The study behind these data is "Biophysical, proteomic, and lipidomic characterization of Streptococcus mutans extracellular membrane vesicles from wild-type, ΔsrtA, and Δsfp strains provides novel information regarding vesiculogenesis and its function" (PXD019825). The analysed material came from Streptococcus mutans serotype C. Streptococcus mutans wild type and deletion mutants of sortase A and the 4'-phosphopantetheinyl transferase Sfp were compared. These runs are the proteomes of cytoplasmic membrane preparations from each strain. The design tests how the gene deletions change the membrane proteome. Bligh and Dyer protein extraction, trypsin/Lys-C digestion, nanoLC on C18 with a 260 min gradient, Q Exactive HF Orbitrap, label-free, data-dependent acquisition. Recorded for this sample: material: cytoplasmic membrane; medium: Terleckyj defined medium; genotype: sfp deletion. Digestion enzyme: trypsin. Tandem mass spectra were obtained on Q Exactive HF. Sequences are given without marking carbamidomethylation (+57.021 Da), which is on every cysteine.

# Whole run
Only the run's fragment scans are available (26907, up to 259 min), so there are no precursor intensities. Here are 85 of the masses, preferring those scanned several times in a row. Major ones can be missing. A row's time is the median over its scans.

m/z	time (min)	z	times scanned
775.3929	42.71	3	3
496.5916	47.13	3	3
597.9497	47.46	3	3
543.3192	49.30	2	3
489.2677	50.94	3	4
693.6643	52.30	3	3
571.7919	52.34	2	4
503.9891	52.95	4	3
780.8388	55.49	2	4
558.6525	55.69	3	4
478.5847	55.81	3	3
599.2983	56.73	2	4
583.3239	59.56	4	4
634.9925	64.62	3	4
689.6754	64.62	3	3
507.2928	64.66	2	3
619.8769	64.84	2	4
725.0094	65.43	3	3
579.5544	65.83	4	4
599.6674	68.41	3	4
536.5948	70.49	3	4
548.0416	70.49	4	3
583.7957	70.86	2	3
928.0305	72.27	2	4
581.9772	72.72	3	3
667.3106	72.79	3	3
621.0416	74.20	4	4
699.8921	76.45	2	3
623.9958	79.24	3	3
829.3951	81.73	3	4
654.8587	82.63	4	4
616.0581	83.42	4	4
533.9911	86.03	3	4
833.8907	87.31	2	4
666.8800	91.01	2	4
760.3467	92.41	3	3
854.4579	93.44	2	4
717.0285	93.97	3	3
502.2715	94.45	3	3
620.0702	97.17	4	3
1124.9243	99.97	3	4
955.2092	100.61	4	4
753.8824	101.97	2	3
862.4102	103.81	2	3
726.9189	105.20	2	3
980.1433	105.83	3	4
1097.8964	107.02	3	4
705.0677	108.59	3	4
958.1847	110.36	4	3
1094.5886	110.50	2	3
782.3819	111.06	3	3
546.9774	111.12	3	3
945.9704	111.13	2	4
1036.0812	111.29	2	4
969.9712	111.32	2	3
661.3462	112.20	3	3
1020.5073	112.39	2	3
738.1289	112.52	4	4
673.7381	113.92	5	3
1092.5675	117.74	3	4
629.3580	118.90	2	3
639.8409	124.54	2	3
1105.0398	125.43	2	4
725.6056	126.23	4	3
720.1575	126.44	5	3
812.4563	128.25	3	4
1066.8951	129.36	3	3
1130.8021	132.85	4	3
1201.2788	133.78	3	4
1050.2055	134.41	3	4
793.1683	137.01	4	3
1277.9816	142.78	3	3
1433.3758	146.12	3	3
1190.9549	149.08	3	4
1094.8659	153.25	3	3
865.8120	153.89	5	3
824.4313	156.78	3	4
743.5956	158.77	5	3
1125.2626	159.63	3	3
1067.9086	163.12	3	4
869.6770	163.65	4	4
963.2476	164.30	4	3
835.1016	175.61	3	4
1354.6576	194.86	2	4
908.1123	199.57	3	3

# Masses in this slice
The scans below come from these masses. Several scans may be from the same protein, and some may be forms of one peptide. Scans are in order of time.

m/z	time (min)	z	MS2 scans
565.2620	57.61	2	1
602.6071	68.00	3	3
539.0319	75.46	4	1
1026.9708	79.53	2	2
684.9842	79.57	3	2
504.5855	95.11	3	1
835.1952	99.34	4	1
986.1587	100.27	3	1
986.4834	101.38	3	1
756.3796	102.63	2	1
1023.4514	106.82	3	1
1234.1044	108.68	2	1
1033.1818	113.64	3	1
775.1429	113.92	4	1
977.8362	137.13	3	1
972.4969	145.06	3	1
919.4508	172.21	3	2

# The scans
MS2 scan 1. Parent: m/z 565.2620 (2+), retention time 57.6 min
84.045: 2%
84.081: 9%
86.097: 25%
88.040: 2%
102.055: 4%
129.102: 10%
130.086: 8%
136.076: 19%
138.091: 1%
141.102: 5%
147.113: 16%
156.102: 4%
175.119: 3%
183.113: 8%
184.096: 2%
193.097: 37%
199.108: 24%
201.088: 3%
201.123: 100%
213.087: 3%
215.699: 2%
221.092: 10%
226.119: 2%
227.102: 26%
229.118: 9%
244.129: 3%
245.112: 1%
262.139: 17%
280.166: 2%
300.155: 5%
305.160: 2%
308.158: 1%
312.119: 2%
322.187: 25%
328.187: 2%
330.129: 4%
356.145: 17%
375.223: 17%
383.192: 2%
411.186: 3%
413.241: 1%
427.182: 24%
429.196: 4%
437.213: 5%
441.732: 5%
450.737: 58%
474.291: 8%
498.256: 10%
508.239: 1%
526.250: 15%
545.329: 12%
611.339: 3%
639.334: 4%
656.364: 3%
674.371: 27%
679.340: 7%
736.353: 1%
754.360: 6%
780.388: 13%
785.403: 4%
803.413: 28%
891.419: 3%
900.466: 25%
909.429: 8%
First choice: GYETLEDFR
Posterior probability: 99%
Assigned peaks: 193.097 = a2, 322.187 = y2, 86.097 = imm L/I, 136.076 = imm Y, 780.388 = y6, 221.092 = b2, 909.429 = y7, 679.340 = y5, 437.213 = y3, 102.055 = imm E, 175.119 = y1, 891.419 = y7-18, 88.040 = imm D, 84.045 = imm E-18, 305.160 = y2-17
Likely interfering peptide: DLPEEAVLDK (2+, m/z 564.79): 147.113 = y1, 229.118 = b2, 262.139 = y2, 375.223 = y3, 474.291 = y4, 545.329 = y5, 674.371 = y6, 754.360 = b7, 803.413 = y7, 900.466 = y8

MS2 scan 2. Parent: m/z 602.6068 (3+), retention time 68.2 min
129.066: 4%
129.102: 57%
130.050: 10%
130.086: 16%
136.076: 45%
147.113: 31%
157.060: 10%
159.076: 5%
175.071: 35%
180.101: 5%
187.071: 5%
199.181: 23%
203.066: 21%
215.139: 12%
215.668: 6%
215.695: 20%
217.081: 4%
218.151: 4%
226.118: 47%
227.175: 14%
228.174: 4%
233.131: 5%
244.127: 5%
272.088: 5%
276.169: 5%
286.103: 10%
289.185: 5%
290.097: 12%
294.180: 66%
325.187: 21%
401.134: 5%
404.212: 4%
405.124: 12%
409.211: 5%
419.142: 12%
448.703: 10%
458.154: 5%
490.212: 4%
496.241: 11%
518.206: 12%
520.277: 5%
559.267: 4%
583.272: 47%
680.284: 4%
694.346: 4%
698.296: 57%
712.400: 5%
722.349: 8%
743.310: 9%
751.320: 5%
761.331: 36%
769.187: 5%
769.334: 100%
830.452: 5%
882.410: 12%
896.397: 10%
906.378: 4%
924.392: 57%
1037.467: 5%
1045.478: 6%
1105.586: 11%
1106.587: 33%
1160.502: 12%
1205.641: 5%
First choice: DSTDVKDYIADSSDFK
Posterior probability: 99%
Assigned peaks: 769.334 = y7, 294.180 = y2, 698.296 = y6, 924.392 = b8, 129.102 = y1-18, 583.272 = y5, 136.076 = imm Y, 761.331 = b7, 175.071 = a2, 147.113 = y1, 203.066 = b2, 130.086 = y1-17, 419.142 = b4, 882.410 = y8, 290.097 = internal-DSS, 518.206 = b5, 1160.502 = y10, 405.124 = internal-DSSD, 496.241 = y4, 286.103 = b3-18, 896.397 = a8, 743.310 = b7-18, 1045.478 = y9, 520.277 = internal-KDYI, 401.134 = b4-18, 1037.467 = b9, 751.320 = y7-18, 159.076 = internal-AD-28, 409.211 = y3, 187.071 = internal-AD, 272.088 = internal-DSS-18, 276.169 = y2-18, 244.127 = internal-KD, 490.212 = a5, 217.081 = internal-TD, 906.378 = b8-18, 680.284 = y6-18, 694.346 = y12^2

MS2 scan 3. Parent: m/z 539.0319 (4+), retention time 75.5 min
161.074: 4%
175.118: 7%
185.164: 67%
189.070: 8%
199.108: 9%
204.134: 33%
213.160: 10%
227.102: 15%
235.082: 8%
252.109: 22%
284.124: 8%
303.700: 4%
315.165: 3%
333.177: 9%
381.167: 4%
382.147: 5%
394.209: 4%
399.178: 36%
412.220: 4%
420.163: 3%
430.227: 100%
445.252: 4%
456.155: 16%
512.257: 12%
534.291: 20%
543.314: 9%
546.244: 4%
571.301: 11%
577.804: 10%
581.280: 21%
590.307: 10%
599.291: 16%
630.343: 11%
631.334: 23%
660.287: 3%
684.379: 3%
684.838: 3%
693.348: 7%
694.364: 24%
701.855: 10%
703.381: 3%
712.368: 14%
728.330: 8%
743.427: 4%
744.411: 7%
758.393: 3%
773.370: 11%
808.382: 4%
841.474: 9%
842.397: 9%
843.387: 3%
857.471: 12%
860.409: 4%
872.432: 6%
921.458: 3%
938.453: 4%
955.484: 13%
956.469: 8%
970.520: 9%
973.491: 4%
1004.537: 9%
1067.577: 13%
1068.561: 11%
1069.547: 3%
First choice: NHFLSLVGMSPEETHTILK
Posterior probability: 99%
Assigned peaks: 399.178 = b3, 694.364 = b6-18, 252.109 = b2, 581.280 = b5-18, 534.291 = y9^2, 599.291 = b5, 712.368 = b6, 1067.577 = y9, 512.257 = b4, 571.301 = a5, 577.804 = y10^2, 841.474 = y7, 970.520 = y8, 235.082 = b2-17, 382.147 = b3-17, 381.167 = b3-18, 938.453 = b17-18^2, 684.379 = a6
Likely interfering peptide: VIFNHFNLSIPEGK (3+, m/z 538.96): 204.134 = y2, 213.160 = b2, 333.177 = y3, 430.227 = y4, 543.314 = y5, 630.343 = y6, 743.427 = y7, 758.393 = b6, 857.471 = y8, 1004.537 = y9

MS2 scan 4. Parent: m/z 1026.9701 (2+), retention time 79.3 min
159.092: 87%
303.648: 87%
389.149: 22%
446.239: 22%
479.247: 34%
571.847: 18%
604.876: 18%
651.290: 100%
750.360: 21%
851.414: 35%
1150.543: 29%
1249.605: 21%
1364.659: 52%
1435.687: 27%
First choice: SDWTQADVDALTVGDSSTGK
Posterior probability: 90%
Assigned peaks: 651.290 = y7, 159.092 = imm W, 1364.659 = y14, 851.414 = y9, 479.247 = y5, 1150.543 = y12, 1435.687 = y15, 389.149 = b3, 750.360 = y8, 1249.605 = y13

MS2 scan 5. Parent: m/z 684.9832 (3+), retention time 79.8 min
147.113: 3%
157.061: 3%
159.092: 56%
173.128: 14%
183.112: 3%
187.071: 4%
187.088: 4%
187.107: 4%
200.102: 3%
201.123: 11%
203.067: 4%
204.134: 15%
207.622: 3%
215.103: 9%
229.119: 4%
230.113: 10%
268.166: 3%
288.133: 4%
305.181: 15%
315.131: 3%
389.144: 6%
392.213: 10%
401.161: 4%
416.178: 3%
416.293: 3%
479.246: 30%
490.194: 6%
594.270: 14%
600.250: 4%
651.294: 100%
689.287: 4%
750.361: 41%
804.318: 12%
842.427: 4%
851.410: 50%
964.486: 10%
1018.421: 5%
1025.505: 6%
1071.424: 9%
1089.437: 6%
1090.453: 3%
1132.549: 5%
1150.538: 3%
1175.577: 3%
Same neutral mass as scan 4, in a different charge state. Recurring here: that scan's b3, y5, y7, y8 and y9.
First choice: SDWTQADVDALTVGDSSTGK
Posterior probability: 99%
Assigned peaks: 651.294 = y7, 159.092 = imm W, 851.410 = y9, 750.361 = y8, 479.246 = y5, 204.134 = y2, 305.181 = y3, 173.128 = internal-TV-28, 594.270 = y6, 804.318 = b7, 201.123 = internal-TV, 230.113 = internal-TQ, 964.486 = y10, 392.213 = y4, 1071.424 = b10-18, 215.103 = internal-DV, 490.194 = b4, 1089.437 = b10, 389.144 = b3, 1018.421 = b9, 1132.549 = y12-18, 187.107 = y2-17, 288.133 = internal-WT, 203.067 = b2, 689.287 = b6, 187.071 = internal-AD, 416.178 = internal-TQAD, 183.112 = internal-TV-18, 147.113 = y1, 315.131 = internal-QAD, 200.102 = internal-QA

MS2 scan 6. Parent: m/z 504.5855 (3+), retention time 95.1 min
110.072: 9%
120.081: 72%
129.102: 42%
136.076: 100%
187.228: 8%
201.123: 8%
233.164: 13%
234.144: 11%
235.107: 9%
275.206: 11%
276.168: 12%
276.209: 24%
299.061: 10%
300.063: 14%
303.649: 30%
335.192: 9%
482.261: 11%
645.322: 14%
First choice: FILSDGYAYFTSK
Posterior probability: 90%
Assigned peaks: 136.076 = imm Y, 120.081 = imm F, 129.102 = y1-18, 645.322 = y5, 233.164 = a2, 482.261 = y4, 234.144 = y2, 335.192 = y3, 235.107 = internal-YA, 201.123 = internal-LS

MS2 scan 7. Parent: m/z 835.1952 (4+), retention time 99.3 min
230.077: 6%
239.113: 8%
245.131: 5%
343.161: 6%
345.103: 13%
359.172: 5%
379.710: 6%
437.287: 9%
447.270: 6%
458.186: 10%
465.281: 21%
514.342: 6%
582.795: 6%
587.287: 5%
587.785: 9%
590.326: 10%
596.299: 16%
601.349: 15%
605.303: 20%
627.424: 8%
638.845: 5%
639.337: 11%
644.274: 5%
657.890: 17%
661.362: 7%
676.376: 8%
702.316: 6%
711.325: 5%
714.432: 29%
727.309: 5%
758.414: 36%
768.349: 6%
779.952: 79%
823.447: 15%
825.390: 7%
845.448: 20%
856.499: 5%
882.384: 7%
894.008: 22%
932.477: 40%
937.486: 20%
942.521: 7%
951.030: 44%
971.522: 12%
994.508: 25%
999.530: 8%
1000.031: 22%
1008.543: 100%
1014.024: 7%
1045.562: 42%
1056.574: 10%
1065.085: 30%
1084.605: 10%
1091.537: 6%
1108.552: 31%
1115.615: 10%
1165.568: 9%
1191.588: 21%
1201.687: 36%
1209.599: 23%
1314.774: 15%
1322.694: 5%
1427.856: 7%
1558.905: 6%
First choice: no confident match

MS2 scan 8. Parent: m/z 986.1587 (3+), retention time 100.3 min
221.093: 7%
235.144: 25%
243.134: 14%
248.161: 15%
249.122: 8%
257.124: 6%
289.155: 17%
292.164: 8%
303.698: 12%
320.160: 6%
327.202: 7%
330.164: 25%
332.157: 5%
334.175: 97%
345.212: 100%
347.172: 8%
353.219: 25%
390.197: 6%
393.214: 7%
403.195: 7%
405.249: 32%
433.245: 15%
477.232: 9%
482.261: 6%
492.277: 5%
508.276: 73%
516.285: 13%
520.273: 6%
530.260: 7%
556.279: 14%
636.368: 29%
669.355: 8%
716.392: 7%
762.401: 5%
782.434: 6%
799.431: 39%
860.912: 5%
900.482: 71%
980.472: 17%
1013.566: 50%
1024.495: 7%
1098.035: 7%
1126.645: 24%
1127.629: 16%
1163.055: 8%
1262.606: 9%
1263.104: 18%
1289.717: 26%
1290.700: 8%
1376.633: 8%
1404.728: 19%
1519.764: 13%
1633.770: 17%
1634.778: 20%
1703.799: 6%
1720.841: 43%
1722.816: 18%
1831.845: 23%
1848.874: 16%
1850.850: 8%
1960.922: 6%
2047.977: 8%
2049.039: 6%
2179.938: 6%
First choice: LGYVSLEFAQQSNDDYLLTYKYPTK
Posterior probability: 99%
Assigned peaks: 345.212 = y3, 334.175 = b3, 508.276 = y4, 900.482 = y7, 1013.566 = y8, 1720.841 = y14, 799.431 = y6, 405.249 = a4, 636.368 = y5, 1289.717 = y10, 330.164 = internal-SLE, 1126.645 = y9, 1831.845 = y15-17, 1404.728 = y11, 1263.104 = y21^2+i, 980.472 = p-17^3, 1848.874 = y15, 433.245 = b4, 248.161 = y2, 243.134 = internal-LE, 556.279 = internal-TYKY, 1519.764 = y12, 477.232 = internal-SLEF, 1262.606 = y21^2, 292.164 = internal-YK, 347.172 = internal-FAQ, 2047.977 = y17, 1024.495 = y17^2, 393.214 = internal-TYK, 327.202 = y3-18, 221.093 = internal-GY, 1098.035 = y18^2, 1703.799 = y14-17, 257.124 = internal-QQ, 520.273 = b5, 320.160 = internal-GYV, 492.277 = a5, 860.912 = y14^2, 762.401 = b7

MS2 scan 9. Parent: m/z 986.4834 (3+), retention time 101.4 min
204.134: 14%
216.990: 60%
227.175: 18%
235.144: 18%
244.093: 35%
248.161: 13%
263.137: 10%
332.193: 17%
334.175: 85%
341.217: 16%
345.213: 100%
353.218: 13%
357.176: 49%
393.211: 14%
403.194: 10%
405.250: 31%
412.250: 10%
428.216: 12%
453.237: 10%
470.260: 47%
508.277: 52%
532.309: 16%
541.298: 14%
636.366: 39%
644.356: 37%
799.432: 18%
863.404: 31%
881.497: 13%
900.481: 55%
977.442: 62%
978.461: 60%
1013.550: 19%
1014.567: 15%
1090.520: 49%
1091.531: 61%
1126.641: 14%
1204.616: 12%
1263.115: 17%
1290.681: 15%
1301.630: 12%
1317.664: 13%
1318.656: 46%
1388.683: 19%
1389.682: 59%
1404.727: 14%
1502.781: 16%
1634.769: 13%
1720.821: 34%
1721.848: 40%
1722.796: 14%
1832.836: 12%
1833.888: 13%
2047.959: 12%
Against scan 8, the neutral mass is about 0.97 Da heavier. Shared peaks include that scan's y3, y4, y5, y6, y7, y8, y9 and y11. Shifted by that mass, divided by the ion's charge: scan 8's y14 to 1721.848, y21^2 to 1263.115.
First choice: LGYVSLEFAQQSN[+0.9840]DDYLLTYKYPTK
Posterior probability: 60%
Competing matches: LGYVSLEFAQQ[+0.9840]SNDDYLLTYKYPTK (confidence 15%); LGYVSLEFAQ[+0.9840]QSNDDYLLTYKYPTK (confidence 15%)
Localization is not certain.
Assigned peaks for the first candidate: 345.213 = y3, 334.175 = b3, 1091.531 = b10-17, 900.481 = y7, 508.277 = y4, 1721.848 = y14, 636.366 = y5, 1013.550 = y8, 799.432 = y6, 1263.115 = y21^2, 1126.641 = y9, 393.211 = internal-TYK, 1404.727 = y11, 248.161 = y2, 1634.769 = y13, 1832.836 = y15-17

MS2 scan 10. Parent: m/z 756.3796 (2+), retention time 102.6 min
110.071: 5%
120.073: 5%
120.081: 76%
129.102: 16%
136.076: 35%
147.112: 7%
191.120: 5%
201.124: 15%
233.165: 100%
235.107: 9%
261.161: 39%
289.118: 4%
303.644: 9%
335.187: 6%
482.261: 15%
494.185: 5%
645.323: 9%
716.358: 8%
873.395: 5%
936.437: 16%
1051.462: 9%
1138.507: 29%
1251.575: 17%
Same neutral mass as scan 6, at another charge, but 8 min later. Recurring here: scan 6's y3, y4 and y5.
First choice: FILSDGYAYFTSK
Posterior probability: 90%
Assigned peaks: 233.165 = a2, 120.081 = imm F, 261.161 = b2, 136.076 = imm Y, 1138.507 = y10, 1251.575 = y11, 129.102 = y1-18, 936.437 = y8, 482.261 = y4, 201.124 = internal-LS, 645.323 = y5, 1051.462 = y9, 235.107 = internal-YA, 716.358 = y6, 147.112 = y1, 335.187 = y3

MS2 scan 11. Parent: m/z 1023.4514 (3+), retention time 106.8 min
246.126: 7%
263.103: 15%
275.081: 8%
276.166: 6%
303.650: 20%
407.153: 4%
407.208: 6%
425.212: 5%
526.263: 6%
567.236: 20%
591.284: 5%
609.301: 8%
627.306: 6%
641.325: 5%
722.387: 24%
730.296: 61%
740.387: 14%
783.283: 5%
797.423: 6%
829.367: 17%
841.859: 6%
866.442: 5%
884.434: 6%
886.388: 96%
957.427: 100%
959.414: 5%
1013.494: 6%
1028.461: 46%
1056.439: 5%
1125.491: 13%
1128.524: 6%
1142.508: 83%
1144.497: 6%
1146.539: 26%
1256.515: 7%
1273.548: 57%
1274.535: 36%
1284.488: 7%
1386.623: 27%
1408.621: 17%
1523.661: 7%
First choice: VSTHTTIGSFDFDNCLMNAAGVYCMTR
Posterior probability: 99%
Assigned peaks: 957.427 = y8, 886.388 = y7, 1142.508 = y10, 730.296 = y5, 1273.548 = y11, 1028.461 = y9, 1386.623 = y12, 1146.539 = b11, 722.387 = b7-18, 567.236 = y4, 1408.621 = b13, 829.367 = y6, 263.103 = internal-FD, 740.387 = b7, 1125.491 = y10-17, 275.081 = internal-NC, 609.301 = b6-18, 1256.515 = y11-17, 884.434 = b9, 407.208 = y3, 841.859 = b15^2, 627.306 = b6, 1128.524 = b11-18, 276.166 = y2, 1013.494 = b10-18, 797.423 = b8, 526.263 = b5, 866.442 = b9-18, 425.212 = b4, 407.153 = internal-GSFD

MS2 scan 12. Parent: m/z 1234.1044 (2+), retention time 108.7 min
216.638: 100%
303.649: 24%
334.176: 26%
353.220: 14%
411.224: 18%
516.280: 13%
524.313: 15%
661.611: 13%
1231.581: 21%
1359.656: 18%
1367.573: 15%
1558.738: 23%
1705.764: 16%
Relative to scan 8, the neutral mass is about 489.26 Da lighter. Recurring here: scan 8's b3. Shifted by that mass: scan 8's y7 to 411.224 (y3 here), y8 to 524.313 (y4 here), y14 to 1231.581 (y10 here), y17 to 1558.738 (y13 here).
First choice: LGYVSLEFAQQSNDDYLLTYK
Posterior probability: 90%
Assigned peaks: 334.176 = b3, 1558.738 = y13, 1231.581 = y10, 411.224 = y3, 1359.656 = y11, 524.313 = y4

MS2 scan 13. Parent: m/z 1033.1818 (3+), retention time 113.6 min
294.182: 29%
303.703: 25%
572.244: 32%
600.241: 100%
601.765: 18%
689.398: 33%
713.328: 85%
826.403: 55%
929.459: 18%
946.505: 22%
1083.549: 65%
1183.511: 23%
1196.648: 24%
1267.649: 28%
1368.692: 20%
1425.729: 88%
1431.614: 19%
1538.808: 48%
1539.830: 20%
First choice: DAFEHILCGASMVQIGTALHQEGPQIFK
Posterior probability: 90%
Assigned peaks: 600.241 = b5, 1425.729 = y13, 713.328 = b6, 1083.549 = y9, 826.403 = b7, 1538.808 = y14, 689.398 = y6, 572.244 = a5, 294.182 = y2, 1196.648 = y10, 1183.511 = b11-18, 946.505 = y8, 1431.614 = b13, 929.459 = y8-17

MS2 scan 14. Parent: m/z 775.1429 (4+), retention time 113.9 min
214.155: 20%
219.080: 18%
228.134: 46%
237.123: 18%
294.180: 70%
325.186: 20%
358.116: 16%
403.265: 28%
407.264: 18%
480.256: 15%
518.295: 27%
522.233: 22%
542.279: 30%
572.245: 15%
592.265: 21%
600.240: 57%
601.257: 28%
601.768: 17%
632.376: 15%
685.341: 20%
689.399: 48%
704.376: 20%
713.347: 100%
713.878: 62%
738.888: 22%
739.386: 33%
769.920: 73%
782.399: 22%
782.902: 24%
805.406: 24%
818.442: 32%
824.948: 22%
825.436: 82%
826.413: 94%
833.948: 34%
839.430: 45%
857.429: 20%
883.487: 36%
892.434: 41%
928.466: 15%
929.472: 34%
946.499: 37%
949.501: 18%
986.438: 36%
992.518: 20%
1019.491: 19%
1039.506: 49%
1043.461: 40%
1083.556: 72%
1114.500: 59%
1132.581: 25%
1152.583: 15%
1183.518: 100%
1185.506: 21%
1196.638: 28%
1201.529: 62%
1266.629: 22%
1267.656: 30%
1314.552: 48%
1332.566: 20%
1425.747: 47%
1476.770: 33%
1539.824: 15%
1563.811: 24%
Same neutral mass as scan 13, at another charge and at about the same time. Shared peaks include that scan's b5, b7, y2, y6, y8, y9, y10 and y13.
First choice: DAFEHILCGASMVQIGTALHQEGPQIFK
Posterior probability: 90%
Assigned peaks: 1183.518 = b11-18, 826.413 = b7, 825.436 = y15-17^2, 769.920 = y14^2, 1083.556 = y9, 294.180 = y2, 1201.529 = b11, 1114.500 = b10, 600.240 = b5, 1314.552 = b12-18, 689.399 = y6, 1425.747 = y13, 228.134 = internal-VQ, 1043.461 = b9, 946.499 = y8, 986.438 = b8, 883.487 = y16^2, 833.948 = y15^2, 929.472 = y8-17, 818.442 = y7, 542.279 = y9^2, 1196.638 = y10, 518.295 = y4-17, 522.233 = b9^2, 824.948 = y15-18^2, 592.265 = b11-18^2, 1332.566 = b12, 704.376 = y13-18^2, 992.518 = y18^2, 219.080 = internal-SM, 407.264 = y3, 632.376 = y5, 572.245 = a5

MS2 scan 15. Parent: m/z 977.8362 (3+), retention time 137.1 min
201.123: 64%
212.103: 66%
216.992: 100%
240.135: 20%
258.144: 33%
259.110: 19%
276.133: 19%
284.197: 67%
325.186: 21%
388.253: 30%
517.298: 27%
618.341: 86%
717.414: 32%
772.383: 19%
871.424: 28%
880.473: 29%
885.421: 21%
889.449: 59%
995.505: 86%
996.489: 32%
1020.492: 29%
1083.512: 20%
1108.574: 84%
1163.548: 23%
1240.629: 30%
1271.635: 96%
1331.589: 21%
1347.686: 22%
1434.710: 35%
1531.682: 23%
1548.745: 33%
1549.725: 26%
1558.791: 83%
First choice: LGSINSM[+15.9949]GLPNLGINYYLDYVTELQK
Posterior probability: 90%
Assigned peaks: 1271.635 = y10, 618.341 = y5, 995.505 = y8, 1108.574 = y9, 284.197 = internal-LGI, 212.103 = internal-PN, 201.123 = internal-SI, 889.449 = b9, 1434.710 = y11, 258.144 = b3, 1548.745 = y12, 717.414 = y6, 388.253 = y3, 880.473 = y7, 871.424 = b9-18, 517.298 = y4, 325.186 = internal-LPN, 1083.512 = b11-17, 240.135 = b3-18

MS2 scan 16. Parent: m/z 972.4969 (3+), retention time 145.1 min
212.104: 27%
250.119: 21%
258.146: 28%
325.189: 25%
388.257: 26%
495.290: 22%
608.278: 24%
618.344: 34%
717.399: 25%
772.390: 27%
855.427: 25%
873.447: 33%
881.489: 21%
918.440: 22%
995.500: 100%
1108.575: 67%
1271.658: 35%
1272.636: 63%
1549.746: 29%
Against scan 15, the neutral mass is about 16.02 Da lighter. Shared peaks include that scan's b3, y3, y5, y8, y9 and y10. Moved by the same mass: scan 15's b9 to 873.447.
First choice: LGSINSMGLPNLGINYYLDYVTELQK
Posterior probability: 90%
Assigned peaks: 995.500 = y8, 1108.575 = y9, 1271.658 = y10, 618.344 = y5, 873.447 = b9, 258.146 = b3, 212.104 = internal-PN, 388.257 = y3, 855.427 = b9-18, 495.290 = internal-PNLGI

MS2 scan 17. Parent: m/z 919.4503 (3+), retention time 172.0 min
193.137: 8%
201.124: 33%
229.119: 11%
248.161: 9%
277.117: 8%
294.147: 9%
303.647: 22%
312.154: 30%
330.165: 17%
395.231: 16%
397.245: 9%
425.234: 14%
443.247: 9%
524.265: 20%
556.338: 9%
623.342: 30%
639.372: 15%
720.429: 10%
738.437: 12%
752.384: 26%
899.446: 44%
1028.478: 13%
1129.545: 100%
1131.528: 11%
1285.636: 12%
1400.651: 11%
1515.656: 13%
First choice: EVTLLTVEQDIDDGVTEFEVEFTK
Posterior probability: 99%
Assigned peaks: 1129.545 = y9, 899.446 = y7, 201.124 = a2, 312.154 = b3-18, 623.342 = y5, 752.384 = y6, 524.265 = y4, 330.165 = b3, 395.231 = y3, 639.372 = b6-18, 425.234 = b4-18, 1515.656 = y13, 1028.478 = y8, 738.437 = b7-18, 1285.636 = y11, 229.119 = b2, 1400.651 = y12, 248.161 = y2, 443.247 = b4, 556.338 = b5, 277.117 = internal-EF

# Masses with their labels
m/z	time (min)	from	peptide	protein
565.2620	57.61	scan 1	GYETLEDFR	pyrD
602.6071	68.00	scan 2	DSTDVKDYIADSSDFK	MFS transporter (A0AAX1K0G0)
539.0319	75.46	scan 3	NHFLSLVGMSPEETHTILK	pyrD
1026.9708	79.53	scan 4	SDWTQADVDALTVGDSSTGK	MFS transporter (A0AAX1K0G0)
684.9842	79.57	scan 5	SDWTQADVDALTVGDSSTGK	MFS transporter (A0AAX1K0G0)
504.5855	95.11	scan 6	FILSDGYAYFTSK	MFS transporter (A0AAX1K0G0)
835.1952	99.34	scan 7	unassigned	-
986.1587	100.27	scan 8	LGYVSLEFAQQSNDDYLLTYKYPTK	MFS transporter (A0AAX1K0G0)
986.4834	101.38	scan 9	LGYVSLEFAQQSN[+0.9840]DDYLLTYKYPTK (site uncertain)	MFS transporter (A0AAX1K0G0)
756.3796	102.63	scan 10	FILSDGYAYFTSK	MFS transporter (A0AAX1K0G0)
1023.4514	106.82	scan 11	VSTHTTIGSFDFDNCLMNAAGVYCMTR	pyrD
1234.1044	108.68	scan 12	LGYVSLEFAQQSNDDYLLTYK	MFS transporter (A0AAX1K0G0)
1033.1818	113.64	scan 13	DAFEHILCGASMVQIGTALHQEGPQIFK	pyrD
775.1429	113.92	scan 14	DAFEHILCGASMVQIGTALHQEGPQIFK	pyrD
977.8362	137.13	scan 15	LGSINSM[+15.9949]GLPNLGINYYLDYVTELQK	pyrD
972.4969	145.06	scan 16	LGSINSMGLPNLGINYYLDYVTELQK	pyrD
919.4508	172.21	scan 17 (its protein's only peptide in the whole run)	EVTLLTVEQDIDDGVTEFEVEFTK	PepSY domain-containing protein (A0AAX1K148) (rests on one peptide)

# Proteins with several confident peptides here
- Scans 1, 3, 11, 13, 14, 15 and 16: 5 peptides of Dihydroorotate dehydrogenase (pyrD, Q8DVA1). These scans cover residues 2-28, 65-90, 96-114, 255-282 and 296-304 of its 311 residues.
- Scans 2, 4, 5, 6, 8, 9, 10 and 12: 5 peptides of MFS transporter (IGS65_006205, A0AAX1K0G0). These scans cover residues 209-224, 296-308, 320-339 and 387-411 of its 411 residues.